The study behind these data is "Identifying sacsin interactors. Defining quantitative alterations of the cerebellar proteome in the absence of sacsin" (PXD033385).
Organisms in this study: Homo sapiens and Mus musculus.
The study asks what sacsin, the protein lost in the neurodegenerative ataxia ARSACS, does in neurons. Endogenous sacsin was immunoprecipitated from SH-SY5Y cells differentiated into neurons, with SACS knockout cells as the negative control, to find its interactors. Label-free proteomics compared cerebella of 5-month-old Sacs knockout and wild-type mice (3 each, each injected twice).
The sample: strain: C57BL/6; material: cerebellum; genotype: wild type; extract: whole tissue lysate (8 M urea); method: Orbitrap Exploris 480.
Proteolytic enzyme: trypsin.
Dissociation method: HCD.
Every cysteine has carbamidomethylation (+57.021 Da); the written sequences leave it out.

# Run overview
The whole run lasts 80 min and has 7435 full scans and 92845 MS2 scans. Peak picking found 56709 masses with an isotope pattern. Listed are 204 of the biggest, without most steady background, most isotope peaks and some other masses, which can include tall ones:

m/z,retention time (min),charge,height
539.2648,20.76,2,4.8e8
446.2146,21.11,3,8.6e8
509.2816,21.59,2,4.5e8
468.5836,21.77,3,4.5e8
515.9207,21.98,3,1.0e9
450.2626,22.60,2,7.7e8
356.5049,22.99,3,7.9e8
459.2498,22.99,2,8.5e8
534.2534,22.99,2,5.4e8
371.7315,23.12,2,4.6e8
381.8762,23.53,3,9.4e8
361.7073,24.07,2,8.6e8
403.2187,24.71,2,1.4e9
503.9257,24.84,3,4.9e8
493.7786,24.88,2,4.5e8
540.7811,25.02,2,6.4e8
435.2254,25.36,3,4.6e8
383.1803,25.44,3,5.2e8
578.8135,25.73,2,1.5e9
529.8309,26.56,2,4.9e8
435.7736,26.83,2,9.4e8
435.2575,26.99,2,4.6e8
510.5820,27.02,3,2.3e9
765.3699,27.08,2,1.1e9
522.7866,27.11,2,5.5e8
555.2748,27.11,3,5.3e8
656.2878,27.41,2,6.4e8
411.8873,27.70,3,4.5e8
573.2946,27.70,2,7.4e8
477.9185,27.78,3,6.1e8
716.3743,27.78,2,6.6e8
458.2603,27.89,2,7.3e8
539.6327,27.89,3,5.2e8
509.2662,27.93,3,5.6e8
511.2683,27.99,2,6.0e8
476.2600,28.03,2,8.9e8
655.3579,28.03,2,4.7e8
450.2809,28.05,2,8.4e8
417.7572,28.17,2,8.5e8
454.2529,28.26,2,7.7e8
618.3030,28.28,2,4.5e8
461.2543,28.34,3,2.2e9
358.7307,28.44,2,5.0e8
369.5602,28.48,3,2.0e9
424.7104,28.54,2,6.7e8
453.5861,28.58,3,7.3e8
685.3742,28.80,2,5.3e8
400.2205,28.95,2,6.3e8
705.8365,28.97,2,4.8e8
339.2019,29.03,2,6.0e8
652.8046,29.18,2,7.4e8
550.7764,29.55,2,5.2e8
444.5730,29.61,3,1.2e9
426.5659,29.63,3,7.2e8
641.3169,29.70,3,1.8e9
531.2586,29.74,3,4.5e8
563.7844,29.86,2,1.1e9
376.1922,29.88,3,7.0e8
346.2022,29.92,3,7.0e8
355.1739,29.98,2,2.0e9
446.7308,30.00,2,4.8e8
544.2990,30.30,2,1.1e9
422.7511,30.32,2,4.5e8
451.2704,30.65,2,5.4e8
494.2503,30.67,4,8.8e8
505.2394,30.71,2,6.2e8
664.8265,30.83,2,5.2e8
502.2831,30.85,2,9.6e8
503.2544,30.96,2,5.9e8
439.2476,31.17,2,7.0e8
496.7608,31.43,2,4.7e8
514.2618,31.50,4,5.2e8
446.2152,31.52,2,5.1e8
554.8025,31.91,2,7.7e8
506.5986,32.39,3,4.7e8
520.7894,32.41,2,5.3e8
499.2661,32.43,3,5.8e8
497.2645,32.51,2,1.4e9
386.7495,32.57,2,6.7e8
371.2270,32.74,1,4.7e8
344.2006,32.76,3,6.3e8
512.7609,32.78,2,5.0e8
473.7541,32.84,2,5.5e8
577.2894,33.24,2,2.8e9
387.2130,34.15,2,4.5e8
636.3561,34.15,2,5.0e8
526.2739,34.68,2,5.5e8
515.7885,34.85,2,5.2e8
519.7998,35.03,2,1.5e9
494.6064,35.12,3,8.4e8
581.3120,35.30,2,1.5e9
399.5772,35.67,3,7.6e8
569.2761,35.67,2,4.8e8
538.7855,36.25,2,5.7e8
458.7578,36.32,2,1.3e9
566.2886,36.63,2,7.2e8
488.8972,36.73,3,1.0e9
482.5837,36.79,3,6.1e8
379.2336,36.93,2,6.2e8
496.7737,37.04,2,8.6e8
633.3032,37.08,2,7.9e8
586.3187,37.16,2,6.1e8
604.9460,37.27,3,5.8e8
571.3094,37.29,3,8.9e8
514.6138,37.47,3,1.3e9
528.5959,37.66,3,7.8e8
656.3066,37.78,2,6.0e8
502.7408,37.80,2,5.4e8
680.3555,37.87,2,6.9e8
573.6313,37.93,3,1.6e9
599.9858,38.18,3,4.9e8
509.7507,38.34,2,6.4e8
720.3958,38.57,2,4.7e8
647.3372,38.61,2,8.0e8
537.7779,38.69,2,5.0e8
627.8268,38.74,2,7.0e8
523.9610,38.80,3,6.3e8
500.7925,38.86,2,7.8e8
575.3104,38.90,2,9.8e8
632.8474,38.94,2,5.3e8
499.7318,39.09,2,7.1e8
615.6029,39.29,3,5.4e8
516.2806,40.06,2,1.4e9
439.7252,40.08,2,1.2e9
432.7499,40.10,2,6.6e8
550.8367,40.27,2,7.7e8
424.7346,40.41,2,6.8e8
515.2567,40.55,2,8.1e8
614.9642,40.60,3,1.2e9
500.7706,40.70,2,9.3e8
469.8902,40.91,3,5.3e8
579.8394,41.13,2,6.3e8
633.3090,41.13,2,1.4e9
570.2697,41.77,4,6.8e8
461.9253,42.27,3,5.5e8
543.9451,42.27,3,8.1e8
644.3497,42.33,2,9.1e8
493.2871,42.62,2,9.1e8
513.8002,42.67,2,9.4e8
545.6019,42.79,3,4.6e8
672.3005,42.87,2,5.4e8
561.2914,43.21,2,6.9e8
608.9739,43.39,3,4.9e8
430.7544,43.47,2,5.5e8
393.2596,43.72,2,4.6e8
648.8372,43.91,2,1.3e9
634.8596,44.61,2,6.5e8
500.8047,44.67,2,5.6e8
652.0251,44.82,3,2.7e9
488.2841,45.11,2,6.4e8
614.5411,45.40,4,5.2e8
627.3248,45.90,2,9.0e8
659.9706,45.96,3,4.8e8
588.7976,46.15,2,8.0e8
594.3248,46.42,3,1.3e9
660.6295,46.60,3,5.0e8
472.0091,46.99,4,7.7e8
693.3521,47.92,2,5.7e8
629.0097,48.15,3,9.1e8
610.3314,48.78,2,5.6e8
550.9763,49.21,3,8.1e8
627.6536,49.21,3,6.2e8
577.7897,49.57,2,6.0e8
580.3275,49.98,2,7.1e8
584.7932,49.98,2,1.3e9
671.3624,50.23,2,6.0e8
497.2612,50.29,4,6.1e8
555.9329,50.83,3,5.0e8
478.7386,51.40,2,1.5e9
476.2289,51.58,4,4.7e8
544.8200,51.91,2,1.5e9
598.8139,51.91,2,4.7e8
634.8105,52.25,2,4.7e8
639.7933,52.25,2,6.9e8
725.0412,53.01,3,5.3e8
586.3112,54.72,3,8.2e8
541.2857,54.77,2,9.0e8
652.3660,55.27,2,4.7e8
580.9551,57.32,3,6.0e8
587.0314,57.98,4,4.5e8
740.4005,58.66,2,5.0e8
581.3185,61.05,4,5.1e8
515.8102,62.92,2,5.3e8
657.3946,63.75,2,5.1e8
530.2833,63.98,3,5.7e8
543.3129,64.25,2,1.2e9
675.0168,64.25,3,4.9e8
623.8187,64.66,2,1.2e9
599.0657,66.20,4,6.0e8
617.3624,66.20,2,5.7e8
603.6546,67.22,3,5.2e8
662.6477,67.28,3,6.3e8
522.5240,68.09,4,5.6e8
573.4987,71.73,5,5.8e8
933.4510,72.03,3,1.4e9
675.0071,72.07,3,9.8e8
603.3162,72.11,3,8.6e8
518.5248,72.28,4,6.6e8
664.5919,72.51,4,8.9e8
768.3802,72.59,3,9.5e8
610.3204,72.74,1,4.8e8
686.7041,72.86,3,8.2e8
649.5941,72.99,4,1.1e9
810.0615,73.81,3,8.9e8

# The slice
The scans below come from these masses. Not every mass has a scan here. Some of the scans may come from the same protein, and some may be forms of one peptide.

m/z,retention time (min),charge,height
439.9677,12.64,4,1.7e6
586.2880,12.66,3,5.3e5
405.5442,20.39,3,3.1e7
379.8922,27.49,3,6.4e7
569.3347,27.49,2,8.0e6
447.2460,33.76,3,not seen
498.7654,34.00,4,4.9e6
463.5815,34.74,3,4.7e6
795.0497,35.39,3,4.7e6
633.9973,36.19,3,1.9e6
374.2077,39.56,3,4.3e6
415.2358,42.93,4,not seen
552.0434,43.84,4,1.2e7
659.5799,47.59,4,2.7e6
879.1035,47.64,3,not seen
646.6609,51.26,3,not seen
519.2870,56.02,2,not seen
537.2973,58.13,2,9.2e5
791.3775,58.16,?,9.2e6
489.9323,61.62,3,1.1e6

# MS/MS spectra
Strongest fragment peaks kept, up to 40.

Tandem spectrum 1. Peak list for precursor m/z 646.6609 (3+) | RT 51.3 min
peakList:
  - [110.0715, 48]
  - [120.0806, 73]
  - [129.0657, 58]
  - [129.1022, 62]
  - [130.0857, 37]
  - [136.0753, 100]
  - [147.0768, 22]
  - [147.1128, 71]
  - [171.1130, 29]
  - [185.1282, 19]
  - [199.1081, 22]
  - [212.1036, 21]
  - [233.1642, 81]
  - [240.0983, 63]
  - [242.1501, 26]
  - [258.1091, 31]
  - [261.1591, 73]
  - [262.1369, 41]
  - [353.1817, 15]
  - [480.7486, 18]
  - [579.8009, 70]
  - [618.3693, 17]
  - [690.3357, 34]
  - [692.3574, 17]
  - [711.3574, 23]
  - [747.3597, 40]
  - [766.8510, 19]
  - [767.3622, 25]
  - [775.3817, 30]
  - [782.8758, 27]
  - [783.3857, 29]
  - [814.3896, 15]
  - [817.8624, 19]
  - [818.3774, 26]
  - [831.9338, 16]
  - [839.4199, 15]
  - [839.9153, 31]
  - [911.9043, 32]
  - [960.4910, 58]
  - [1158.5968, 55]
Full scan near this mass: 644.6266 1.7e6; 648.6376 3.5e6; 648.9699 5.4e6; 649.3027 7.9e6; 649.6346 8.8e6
Peptide matches: {"LFLAGYDPTPTMRDVNK": 0.90}
Source protein: Vacuolar protein sorting-associated protein 26A (Vps26a, P40336)
Peak annotations:
imm F 120.0806
AG internal 129.0657
y1-H2O 129.1022
y1-NH3 130.0857
imm Y 136.0753
y1 147.1128
PT-CO internal 171.1130
LA internal 185.1282
PT internal 199.1081
a2 233.1642
LAG internal 242.1501
b2 261.1591
y8++ 480.7486
y10++ 579.8009
y13++ 747.3597
y14++ 782.8758
b15++ 839.4199
b15++ isotope 839.9153
y8 960.4910
y10 1158.5968

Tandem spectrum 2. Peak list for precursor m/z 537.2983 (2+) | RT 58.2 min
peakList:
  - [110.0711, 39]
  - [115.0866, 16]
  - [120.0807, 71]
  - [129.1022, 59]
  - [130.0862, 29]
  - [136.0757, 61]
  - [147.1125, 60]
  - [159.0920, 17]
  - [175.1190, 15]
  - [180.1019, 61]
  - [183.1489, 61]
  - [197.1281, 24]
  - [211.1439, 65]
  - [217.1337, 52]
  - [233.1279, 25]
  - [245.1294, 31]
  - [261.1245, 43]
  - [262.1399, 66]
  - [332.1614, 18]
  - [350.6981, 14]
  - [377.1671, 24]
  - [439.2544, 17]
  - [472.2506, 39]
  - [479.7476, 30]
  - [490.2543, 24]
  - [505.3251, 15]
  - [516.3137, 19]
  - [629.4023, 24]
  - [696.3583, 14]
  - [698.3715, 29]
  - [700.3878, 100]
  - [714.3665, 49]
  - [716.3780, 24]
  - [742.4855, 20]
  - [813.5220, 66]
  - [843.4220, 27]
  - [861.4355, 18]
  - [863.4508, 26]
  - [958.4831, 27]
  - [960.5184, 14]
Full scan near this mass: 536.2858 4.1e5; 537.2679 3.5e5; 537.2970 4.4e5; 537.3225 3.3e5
Peptide matches: {"LPFP(+15.99)IIDDK": 0.55, "another sequence or form": 0.45}
Source protein: Peroxiredoxin-6 (Prdx6, O08709), if the peptide is right
Peak annotations:
imm F 120.0807
y1-H2O 129.1022
y1-NH3 130.0862
y1 147.1125
a2 183.1489
b2 211.1439
y2 262.1399
y3 377.1671
y4 490.2543
y6-H2O 698.3715
y6 716.3780
y7 863.4508

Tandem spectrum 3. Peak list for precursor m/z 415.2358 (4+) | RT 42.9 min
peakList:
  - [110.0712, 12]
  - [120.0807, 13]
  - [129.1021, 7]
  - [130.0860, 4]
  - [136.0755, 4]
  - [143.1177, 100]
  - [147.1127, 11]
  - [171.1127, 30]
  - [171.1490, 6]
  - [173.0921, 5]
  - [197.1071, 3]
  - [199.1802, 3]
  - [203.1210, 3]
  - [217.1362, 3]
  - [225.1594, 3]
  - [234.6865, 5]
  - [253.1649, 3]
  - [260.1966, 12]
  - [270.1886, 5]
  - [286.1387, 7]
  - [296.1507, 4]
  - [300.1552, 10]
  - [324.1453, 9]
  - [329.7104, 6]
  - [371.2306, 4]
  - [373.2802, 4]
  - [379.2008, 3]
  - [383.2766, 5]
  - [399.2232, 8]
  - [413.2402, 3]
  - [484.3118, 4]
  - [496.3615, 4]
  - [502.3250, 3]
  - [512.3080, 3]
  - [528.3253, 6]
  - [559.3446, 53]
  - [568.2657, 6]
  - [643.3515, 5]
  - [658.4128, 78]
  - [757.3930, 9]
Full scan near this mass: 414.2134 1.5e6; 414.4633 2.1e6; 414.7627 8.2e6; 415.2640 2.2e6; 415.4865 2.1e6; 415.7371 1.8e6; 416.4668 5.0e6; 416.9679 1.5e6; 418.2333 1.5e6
Peptide matches: {"IRIITQMLQYHNK": 0.90}
Source protein: Calcium-activated potassium channel subunit alpha-1 (Kcnma1, Q08460)
Peak annotations:
imm H 110.0712
y1-H2O 129.1021
y1-NH3 130.0860
imm Y 136.0755
y1 147.1127
b2-NH3 253.1649
b2 270.1886
b3 383.2766
b4 496.3615
Another precursor seems to contribute: HWPFMVVNDAGRPK [z=4] - b2 324.1453, y5 528.3253, b4 568.2657, y6 643.3515, y7 757.3930

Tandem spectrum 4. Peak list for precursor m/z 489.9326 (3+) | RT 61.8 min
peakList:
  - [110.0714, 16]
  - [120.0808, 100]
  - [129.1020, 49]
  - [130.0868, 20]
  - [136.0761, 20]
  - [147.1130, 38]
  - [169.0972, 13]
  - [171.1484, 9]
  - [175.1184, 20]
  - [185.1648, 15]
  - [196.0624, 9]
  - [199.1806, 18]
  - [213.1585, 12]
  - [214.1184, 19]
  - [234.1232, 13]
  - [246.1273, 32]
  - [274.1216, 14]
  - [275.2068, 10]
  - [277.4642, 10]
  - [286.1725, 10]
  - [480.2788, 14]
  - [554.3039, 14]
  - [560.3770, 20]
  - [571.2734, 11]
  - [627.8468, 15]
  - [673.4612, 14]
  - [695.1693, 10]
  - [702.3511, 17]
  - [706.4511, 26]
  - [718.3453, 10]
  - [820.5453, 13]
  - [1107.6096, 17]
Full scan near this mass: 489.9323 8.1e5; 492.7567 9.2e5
Peptide matches: {"VNFGDDFLTALKK": 0.99}
Source protein: Tubulin-specific chaperone E (Tbce, Q8CIV8)
Peak annotations:
imm F 120.0808
y1-H2O 129.1020
y1-NH3 130.0868
y1 147.1130
b2 214.1184
y2 275.2068
y10++ 554.3039
y5 560.3770
y11++ 627.8468
y6 673.4612
y7 820.5453
y10 1107.6096

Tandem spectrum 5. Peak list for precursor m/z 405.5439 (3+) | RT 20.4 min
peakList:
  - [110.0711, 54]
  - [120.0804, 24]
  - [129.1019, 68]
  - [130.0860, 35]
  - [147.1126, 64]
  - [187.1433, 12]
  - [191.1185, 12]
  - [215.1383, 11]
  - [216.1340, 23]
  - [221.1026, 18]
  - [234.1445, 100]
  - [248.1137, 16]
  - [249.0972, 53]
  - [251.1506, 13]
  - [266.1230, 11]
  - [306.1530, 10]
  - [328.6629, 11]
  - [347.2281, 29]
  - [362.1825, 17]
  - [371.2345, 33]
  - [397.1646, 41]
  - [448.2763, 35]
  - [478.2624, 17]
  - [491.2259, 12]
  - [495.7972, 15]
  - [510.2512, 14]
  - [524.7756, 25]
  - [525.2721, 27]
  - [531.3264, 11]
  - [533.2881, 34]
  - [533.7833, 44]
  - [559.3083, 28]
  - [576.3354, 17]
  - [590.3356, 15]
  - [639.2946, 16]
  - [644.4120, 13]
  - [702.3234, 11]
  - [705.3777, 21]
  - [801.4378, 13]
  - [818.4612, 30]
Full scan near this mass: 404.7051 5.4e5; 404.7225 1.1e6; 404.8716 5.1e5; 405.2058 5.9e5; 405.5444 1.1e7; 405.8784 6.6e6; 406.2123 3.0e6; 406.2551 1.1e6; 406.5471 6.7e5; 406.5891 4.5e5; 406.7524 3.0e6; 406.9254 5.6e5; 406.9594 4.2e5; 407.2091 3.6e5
Peptide matches: {"MQHLEQTLSK": 0.99}
Source protein: Alpha-1-antitrypsin 1-3 (Serpina1c, Q00896) (or a close relative)
Peak annotations:
imm H 110.0711
y1-H2O 129.1019
y1-NH3 130.0860
y1 147.1126
TL-CO internal 187.1433
TL internal 215.1383
y2-H2O 216.1340
y2 234.1445
HL internal 251.1506
QH internal 266.1230
y3 347.2281
b3 397.1646
y4 448.2763
y8++ 478.2624
b4 510.2512
y9-H2O++ 533.2881
y9-NH3++ 533.7833
y5-NH3 559.3083
y5 576.3354
b5 639.2946
y6 705.3777
y7-NH3 801.4378
y7 818.4612

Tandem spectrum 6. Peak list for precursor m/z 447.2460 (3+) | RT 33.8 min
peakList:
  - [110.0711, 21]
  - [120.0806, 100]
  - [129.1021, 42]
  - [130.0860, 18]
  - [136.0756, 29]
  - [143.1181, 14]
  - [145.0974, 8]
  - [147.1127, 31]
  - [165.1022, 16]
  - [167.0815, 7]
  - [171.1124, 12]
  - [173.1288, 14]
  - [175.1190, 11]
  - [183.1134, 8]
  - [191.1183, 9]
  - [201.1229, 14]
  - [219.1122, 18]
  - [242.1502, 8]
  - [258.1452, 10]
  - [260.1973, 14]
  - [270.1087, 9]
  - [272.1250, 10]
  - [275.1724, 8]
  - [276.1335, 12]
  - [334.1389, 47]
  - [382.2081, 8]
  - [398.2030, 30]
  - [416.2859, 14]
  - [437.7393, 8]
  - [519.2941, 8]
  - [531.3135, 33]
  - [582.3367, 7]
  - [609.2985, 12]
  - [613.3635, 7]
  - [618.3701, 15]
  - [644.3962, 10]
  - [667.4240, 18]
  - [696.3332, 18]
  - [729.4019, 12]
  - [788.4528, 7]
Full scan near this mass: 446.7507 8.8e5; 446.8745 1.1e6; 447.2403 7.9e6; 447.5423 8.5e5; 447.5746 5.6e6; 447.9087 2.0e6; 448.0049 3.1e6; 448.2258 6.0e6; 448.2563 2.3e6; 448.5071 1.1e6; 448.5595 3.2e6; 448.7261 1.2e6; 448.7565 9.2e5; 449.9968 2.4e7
Peptide matches: {"KPGDPGGSLDGVLK": 0.99}
Source protein: Homeobox protein engrailed-2 (En2, P09066)
Peak annotations:
y1-H2O 129.1021
y1-NH3 130.0860
y1 147.1127
GSL internal 258.1452
y2 260.1973
PGD internal 270.1087
DGV internal 272.1250
b4 398.2030
y4 416.2859
y5 531.3135
b7 609.2985
y6 644.3962
b8 696.3332
y8 788.4528

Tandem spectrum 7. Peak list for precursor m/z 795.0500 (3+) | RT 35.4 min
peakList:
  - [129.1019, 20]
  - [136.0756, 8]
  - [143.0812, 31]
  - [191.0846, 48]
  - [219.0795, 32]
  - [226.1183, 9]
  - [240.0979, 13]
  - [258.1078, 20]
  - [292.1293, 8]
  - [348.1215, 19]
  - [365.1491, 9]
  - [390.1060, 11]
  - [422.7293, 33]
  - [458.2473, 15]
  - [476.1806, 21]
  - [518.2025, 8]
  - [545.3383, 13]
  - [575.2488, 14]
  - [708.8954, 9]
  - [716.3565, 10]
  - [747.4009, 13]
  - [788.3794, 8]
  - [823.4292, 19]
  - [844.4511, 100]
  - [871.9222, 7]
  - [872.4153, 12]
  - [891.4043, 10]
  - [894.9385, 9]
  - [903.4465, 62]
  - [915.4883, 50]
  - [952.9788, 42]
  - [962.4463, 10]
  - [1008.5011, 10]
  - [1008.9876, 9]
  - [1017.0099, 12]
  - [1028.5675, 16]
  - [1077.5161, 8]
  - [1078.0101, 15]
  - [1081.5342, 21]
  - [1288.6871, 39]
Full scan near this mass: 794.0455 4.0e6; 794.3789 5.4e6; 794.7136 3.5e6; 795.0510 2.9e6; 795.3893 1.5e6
Peptide matches: no confident match
Seems to contain ions of: SMEQVCGGDKPYIAPSDLERK [z=3] - b2 219.0795, b3 348.1215, b4 476.1806, y4 545.3383, b5 575.2488, y6 747.4009, y7 844.4511, y8 915.4883, y9 1028.5675, y11 1288.6871

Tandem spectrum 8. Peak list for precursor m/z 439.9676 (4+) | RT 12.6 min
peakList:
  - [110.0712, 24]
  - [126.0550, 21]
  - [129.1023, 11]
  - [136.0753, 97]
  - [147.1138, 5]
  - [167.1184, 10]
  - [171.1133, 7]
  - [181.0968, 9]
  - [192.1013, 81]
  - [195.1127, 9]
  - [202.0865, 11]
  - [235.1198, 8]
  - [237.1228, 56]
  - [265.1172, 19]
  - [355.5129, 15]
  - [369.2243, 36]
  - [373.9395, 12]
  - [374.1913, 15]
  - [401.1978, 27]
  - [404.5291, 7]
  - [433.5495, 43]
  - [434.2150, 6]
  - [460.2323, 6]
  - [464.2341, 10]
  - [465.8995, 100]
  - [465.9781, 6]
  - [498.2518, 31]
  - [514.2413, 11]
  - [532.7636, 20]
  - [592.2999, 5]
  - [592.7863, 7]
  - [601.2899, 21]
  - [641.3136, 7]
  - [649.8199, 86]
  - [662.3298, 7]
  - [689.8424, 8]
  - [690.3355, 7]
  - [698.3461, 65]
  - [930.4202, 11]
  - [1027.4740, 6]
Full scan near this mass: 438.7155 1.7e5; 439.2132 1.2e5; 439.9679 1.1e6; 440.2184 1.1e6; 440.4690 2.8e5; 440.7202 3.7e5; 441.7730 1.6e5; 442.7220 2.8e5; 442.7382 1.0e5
Peptide matches: {"YTPPPHHSGREEPRP": 0.99}
Source protein: NADH dehydrogenase [ubiquinone] iron-sulfur protein 5 (Ndufs5, Q99LY9)
Peak annotations:
imm H 110.0712
imm Y 136.0753
PP-CO internal 167.1184
PP internal 195.1127
PH internal 235.1198
a2 237.1228
b2 265.1172
y9+++ 355.5129
y3 369.2243
y13++++ 373.9395
y13++++ isotope 374.1913
y10+++ 401.1978
y11+++ 433.5495
y8++ 464.2341
y12+++ 465.8995
y13+++ 498.2518
y9++ 532.7636
y10-NH3++ 592.7863
y10++ 601.2899
y11++ 649.8199
y12++ 698.3461

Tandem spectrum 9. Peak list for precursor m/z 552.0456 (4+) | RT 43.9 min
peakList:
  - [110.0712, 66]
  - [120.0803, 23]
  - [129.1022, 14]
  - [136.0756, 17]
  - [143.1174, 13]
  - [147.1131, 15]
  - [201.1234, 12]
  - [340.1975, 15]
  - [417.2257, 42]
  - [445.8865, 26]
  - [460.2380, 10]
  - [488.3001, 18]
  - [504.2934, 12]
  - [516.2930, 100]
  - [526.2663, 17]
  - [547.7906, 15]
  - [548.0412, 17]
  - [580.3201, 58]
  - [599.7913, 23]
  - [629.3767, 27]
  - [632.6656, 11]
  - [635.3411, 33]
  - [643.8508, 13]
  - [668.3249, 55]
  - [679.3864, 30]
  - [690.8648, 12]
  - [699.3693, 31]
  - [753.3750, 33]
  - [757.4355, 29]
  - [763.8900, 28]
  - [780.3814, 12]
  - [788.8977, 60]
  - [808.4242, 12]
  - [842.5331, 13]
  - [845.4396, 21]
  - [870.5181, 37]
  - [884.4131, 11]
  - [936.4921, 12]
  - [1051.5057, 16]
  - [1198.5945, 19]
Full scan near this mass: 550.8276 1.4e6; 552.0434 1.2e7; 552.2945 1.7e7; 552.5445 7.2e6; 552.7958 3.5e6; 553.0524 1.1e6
Peptide matches: {"RPYVIAGLHFDQEVNRYK": 0.99}
Source protein: Ethanolamine-phosphate cytidylyltransferase (Pcyt2, Q922E4)
Peak annotations:
imm H 110.0712
imm F 120.0803
y1-H2O 129.1022
imm Y 136.0756
y1 147.1131
y5++ 340.1975
b3 417.2257
y10+++ 445.8865
y7-NH3++ 460.2380
a4 488.3001
b9++ 504.2934
b4 516.2930
y8++ 526.2663
precursor-NH3++++ 547.7906
precursor-NH3++++ isotope 548.0412
y4 580.3201
y9++ 599.7913
b5 629.3767
b16+++ 632.6656
b11++ 635.3411
y10++ 668.3249
y5 679.3864
b12++ 699.3693
y12++ 753.3750
b7 757.4355
b13++ 763.8900
y13-NH3++ 780.3814
y13++ 788.8977
y6 808.4242
y14++ 845.4396
b8 870.5181
y7 936.4921
y8 1051.5057
y9 1198.5945

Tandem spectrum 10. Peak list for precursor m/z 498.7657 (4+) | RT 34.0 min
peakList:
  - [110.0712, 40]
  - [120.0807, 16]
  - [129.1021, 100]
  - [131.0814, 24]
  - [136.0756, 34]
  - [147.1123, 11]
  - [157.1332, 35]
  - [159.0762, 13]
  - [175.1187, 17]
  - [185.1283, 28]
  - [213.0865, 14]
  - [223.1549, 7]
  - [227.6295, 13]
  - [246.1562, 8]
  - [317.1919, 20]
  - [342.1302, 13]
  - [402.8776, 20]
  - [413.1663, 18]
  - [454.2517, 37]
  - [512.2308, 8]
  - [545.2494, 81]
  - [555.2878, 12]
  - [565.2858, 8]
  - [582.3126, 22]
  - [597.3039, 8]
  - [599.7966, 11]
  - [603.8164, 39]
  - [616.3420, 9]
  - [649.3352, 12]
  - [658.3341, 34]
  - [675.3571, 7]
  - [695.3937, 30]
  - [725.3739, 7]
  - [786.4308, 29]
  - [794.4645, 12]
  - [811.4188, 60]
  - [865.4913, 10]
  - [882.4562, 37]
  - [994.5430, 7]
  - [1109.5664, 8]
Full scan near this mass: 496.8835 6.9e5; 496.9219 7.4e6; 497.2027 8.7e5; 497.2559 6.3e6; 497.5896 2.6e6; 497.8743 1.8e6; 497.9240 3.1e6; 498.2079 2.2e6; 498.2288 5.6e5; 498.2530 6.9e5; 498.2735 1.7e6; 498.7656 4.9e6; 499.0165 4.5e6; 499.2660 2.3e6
Peptide matches: {"CRLDIKPDEAVLQHAAR": 0.99}
Source protein: Apical junction component 1 homolog (Ajm1, A2AJA9)
Peak annotations:
imm H 110.0712
b2++ 159.0762
y1 175.1187
PD internal 213.0865
y4++ 227.6295
y2 246.1562
y3 317.1919
PDE internal 342.1302
y11+++ 402.8776
PDEA internal 413.1663
y4 454.2517
PDEAV internal 512.2308
b4 545.2494
y10++ 555.2878
y5-NH3 565.2858
y5 582.3126
b10++ 599.7966
y11++ 603.8164
b11++ 649.3352
b5 658.3341
y6 695.3937
b6 786.4308
y7 794.4645
y8 865.4913
y9 994.5430
y10 1109.5664

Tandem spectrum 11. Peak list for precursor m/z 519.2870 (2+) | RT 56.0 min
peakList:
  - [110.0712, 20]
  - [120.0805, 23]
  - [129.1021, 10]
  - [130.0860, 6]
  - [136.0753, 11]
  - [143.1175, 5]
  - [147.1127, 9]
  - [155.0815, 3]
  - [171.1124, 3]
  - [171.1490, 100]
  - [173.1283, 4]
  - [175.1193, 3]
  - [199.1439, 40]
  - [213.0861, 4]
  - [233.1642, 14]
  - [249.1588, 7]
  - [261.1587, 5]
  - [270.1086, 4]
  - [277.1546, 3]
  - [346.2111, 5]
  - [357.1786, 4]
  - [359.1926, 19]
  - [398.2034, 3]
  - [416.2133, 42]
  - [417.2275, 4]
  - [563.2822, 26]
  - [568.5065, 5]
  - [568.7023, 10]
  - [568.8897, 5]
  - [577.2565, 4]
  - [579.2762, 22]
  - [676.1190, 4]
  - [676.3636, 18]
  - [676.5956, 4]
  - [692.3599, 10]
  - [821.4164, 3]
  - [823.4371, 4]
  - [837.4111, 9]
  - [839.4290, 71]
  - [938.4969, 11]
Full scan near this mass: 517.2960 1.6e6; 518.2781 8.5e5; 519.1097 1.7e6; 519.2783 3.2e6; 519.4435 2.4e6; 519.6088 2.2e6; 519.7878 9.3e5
Peptide matches: unassigned

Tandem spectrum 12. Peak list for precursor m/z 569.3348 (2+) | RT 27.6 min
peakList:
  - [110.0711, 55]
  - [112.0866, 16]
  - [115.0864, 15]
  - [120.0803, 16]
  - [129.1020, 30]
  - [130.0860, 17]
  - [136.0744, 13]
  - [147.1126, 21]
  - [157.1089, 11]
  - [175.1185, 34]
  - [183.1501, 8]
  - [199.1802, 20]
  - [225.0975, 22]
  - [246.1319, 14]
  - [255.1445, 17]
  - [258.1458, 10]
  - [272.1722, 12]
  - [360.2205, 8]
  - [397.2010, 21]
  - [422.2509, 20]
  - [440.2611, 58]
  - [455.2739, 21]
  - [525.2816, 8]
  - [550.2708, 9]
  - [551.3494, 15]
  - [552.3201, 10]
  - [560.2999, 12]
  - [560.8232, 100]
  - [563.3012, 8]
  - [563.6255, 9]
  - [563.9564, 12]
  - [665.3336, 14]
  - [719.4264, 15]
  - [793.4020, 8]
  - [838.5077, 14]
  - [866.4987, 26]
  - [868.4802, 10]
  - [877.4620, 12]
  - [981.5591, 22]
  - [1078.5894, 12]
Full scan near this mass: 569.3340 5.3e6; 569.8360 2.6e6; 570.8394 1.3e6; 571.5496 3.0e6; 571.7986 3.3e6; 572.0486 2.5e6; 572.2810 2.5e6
Peptide matches: {"RLAQIHFPR": 0.99}
Source protein: Alpha-1-antitrypsin 1-3 (Serpina1c, Q00896) (or a close relative)
Peak annotations:
imm H 110.0711
imm R-NH3 112.0866
imm F 120.0803
y1-H2O 157.1089
y1 175.1185
y2-NH3 255.1445
y2 272.1722
b6++ 360.2205
precursor-NH3++ 560.8232
b6 719.4264
a7 838.5077
b7 866.4987
y7 868.4802
y8 981.5591

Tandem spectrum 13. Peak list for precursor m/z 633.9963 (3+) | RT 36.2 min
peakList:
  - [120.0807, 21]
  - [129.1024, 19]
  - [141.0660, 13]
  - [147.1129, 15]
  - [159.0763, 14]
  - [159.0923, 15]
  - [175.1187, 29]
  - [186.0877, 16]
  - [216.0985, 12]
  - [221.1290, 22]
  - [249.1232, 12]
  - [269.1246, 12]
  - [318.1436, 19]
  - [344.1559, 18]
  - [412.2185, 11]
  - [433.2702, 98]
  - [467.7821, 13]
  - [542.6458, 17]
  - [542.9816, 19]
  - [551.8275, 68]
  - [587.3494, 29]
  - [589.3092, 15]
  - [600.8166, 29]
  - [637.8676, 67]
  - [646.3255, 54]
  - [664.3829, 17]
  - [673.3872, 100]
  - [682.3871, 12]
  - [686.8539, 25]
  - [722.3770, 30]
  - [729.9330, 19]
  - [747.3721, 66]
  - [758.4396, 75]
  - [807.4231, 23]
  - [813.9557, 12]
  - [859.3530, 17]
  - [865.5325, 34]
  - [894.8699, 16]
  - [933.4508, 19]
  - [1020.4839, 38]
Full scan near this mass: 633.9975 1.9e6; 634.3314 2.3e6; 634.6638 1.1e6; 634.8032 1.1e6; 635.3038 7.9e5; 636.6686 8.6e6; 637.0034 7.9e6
Peptide matches: {"ASQGLATAPAS(+79.97)PPVLQRR": 0.98}
Source protein: Apical junction component 1 homolog (Ajm1, A2AJA9)
Peak annotations:
b2-H2O 141.0660
b2 159.0763
y1 175.1187
QG internal 186.0877
SQ internal 216.0985
b3-H2O 269.1246
b4 344.1559
y7++ 433.2702
y8-H3PO4++ 467.7821
y10-H3PO4++ 551.8275
y11-H3PO4++ 587.3494
y10++ 600.8166
y12-H3PO4++ 637.8676
y13-H3PO4++ 673.3872
y12++ 686.8539
y13++ 722.3770
y14-H3PO4++ 729.9330
y15-H3PO4++ 758.4396
y15++ 807.4231
y7 865.5325

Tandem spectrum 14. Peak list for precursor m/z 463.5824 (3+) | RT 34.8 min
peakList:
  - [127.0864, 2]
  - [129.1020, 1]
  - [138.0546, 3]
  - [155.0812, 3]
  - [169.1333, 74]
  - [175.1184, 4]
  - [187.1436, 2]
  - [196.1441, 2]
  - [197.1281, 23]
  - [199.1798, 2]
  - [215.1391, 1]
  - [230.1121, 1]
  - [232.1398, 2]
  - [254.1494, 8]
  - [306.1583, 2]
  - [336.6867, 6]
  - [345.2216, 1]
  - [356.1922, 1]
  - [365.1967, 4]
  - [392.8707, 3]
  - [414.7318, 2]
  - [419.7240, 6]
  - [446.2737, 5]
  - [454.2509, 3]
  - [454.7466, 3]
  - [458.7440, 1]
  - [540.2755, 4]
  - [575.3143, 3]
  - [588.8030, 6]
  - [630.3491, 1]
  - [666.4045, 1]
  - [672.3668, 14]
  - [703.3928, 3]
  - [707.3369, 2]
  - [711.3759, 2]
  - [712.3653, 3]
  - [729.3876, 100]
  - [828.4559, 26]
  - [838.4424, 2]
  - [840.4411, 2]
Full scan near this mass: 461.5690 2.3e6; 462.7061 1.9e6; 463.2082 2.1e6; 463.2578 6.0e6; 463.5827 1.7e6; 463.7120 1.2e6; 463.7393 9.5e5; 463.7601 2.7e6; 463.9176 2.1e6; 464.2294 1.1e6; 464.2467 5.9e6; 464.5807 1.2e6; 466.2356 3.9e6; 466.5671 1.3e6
Peptide matches: {"IITQMLQYHNK": 0.45, "another sequence or form": 0.55}
Source protein: Calcium-activated potassium channel subunit alpha-1 (Kcnma1, Q08460), if the peptide is right
Peak annotations:
y1-H2O 129.1020
a2 199.1798
b7 828.4559

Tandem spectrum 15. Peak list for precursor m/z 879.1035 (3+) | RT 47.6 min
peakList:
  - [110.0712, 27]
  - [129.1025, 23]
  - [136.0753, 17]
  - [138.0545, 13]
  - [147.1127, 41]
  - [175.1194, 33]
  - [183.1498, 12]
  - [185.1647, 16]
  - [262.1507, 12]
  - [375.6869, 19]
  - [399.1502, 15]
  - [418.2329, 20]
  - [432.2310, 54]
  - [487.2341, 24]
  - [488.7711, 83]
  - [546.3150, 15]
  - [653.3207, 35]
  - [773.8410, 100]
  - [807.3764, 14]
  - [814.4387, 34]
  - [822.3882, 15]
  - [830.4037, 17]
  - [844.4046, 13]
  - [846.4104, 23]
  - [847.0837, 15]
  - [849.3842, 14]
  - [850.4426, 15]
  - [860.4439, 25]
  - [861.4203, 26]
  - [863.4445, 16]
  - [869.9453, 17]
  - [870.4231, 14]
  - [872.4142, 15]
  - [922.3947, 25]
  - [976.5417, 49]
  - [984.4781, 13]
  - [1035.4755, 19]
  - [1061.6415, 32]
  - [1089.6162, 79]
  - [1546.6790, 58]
Peptide matches: {"LMRHDPLLIPGNDQIDNMDSNVK": 0.90}
Source protein: Calcium-activated potassium channel subunit alpha-1 (Kcnma1, Q08460)
Peak annotations:
imm H 110.0712
y1-H2O 129.1025
y1 147.1127
b6++ 375.6869
b7++ 432.2310
b8++ 488.7711
b5 653.3207
y14++ 773.8410
y7 807.3764
b7 863.4445
y8 922.3947
b8 976.5417
y9 1035.4755
b9 1089.6162
y14 1546.6790

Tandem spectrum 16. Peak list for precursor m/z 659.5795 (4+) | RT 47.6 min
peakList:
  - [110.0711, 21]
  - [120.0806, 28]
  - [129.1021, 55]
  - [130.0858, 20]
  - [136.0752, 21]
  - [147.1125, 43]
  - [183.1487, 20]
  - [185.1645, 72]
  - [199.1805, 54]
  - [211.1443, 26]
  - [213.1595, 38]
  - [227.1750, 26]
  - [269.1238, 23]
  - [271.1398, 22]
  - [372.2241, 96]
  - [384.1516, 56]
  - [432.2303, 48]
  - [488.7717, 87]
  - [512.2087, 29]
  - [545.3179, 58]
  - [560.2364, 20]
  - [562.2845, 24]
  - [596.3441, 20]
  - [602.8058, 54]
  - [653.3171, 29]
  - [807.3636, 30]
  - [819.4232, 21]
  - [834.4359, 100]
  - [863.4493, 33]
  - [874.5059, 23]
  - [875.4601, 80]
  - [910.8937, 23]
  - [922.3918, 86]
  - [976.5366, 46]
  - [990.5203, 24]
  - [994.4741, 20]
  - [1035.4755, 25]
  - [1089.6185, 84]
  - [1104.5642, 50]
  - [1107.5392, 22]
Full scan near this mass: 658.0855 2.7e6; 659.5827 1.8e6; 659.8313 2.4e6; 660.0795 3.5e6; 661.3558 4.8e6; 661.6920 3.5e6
Same neutral mass as scan 15, at another charge and at about the same time. The peaks in common include that scan's b7++, b8, b8++, b9, y1, y7, y8 and y9.
Peptide matches: {"LMRHDPLLIPGNDQIDNMDSNVK": 0.90}
Source protein: Calcium-activated potassium channel subunit alpha-1 (Kcnma1, Q08460)
Peak annotations:
imm H 110.0711
y1-H2O 129.1021
y1-NH3 130.0858
y1 147.1125
PGN internal 269.1238
PGND internal 384.1516
b7++ 432.2303
b8++ 488.7717
PGNDQ internal 512.2087
b9++ 545.3179
y5 562.2845
b5 653.3171
y7 807.3636
b7 863.4493
y8 922.3918
b8 976.5366
y9 1035.4755
b9 1089.6185

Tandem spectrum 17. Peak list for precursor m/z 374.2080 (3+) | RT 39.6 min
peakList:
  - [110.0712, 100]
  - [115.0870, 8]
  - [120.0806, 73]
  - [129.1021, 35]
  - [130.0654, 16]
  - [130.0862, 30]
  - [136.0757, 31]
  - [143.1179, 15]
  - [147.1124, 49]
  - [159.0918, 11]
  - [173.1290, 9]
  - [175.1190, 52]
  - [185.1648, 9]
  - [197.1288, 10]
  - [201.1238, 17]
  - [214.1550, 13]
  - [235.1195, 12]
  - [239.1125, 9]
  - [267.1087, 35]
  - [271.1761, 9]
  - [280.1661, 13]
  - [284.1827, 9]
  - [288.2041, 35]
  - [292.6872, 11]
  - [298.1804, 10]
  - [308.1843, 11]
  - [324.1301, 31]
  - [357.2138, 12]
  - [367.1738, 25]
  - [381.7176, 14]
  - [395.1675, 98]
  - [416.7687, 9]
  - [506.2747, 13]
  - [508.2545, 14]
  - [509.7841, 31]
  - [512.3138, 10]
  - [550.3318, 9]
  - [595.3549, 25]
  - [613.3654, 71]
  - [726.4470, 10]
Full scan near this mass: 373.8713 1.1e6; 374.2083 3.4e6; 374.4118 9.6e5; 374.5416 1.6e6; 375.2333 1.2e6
Peptide matches: {"HEGALET(-18.01)LLR": 0.65, "HEGALE(-18.01)TLLR": 0.25}
The doubt is over which residue is modified.
Source protein: Programmed cell death 6-interacting protein (Pdcd6ip, Q9WU78)
Peak annotations, assuming the first:
imm H 110.0712
y1 175.1190
T(-18.01)L internal 197.1288
a2 239.1125
b2 267.1087
y2-NH3 271.1761
y2 288.2041
y5-H2O++ 298.1804
b3 324.1301
a4 367.1738
b4 395.1675
b5 508.2545
y5-H2O 595.3549
y5 613.3654
y6 726.4470

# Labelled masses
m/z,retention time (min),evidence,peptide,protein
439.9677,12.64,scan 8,YTPPPHHSGREEPRP,Ndufs5
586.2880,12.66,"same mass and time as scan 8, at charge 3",YTPPPHHSGREEPRP,Ndufs5
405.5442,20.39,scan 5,MQHLEQTLSK,Serpina1c (or a close relative)
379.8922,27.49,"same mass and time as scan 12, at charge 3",RLAQIHFPR,Serpina1c (or a close relative)
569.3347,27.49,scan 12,RLAQIHFPR,Serpina1c (or a close relative)
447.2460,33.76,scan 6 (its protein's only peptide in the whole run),KPGDPGGSLDGVLK,En2 (rests on one peptide)
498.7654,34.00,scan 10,CRLDIKPDEAVLQHAAR,Ajm1
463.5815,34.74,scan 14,IITQMLQYHNK (only a guess),"Kcnma1, if the peptide is right"
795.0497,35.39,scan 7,no label,-
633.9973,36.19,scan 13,ASQGLATAPAS(+79.97)PPVLQRR,Ajm1
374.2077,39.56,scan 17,HEGALET(-18.01)LLR (site uncertain),Pdcd6ip
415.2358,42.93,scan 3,IRIITQMLQYHNK,Kcnma1
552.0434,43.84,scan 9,RPYVIAGLHFDQEVNRYK,Pcyt2
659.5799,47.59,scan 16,LMRHDPLLIPGNDQIDNMDSNVK,Kcnma1
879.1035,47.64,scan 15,LMRHDPLLIPGNDQIDNMDSNVK,Kcnma1
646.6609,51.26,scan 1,LFLAGYDPTPTMRDVNK,Vps26a
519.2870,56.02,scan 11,no label,-
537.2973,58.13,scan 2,LPFP(+15.99)IIDDK (uncertain),"Prdx6, if the peptide is right"
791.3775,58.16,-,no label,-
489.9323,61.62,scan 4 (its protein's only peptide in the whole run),VNFGDDFLTALKK,Tbce (rests on one peptide)

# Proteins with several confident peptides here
- Scans 3, 15 and 16: 2 peptides of Calcium-activated potassium channel subunit alpha-1 (Kcnma1, Q08460). These scans cover residues 519-531 and 731-753 of its 1209 residues. Scan 14 may belong here too.
- Scans 5 and 12: 2 peptides of Alpha-1-antitrypsin 1-3 (Serpina1c, Q00896). These scans cover residues 278-287 and 300-308 of its 412 residues. Each could also come from a close relative.
- Scans 10 and 13: 2 peptides of Apical junction component 1 homolog (Ajm1, A2AJA9). These scans cover residues 99-116 and 186-202 of its 974 residues.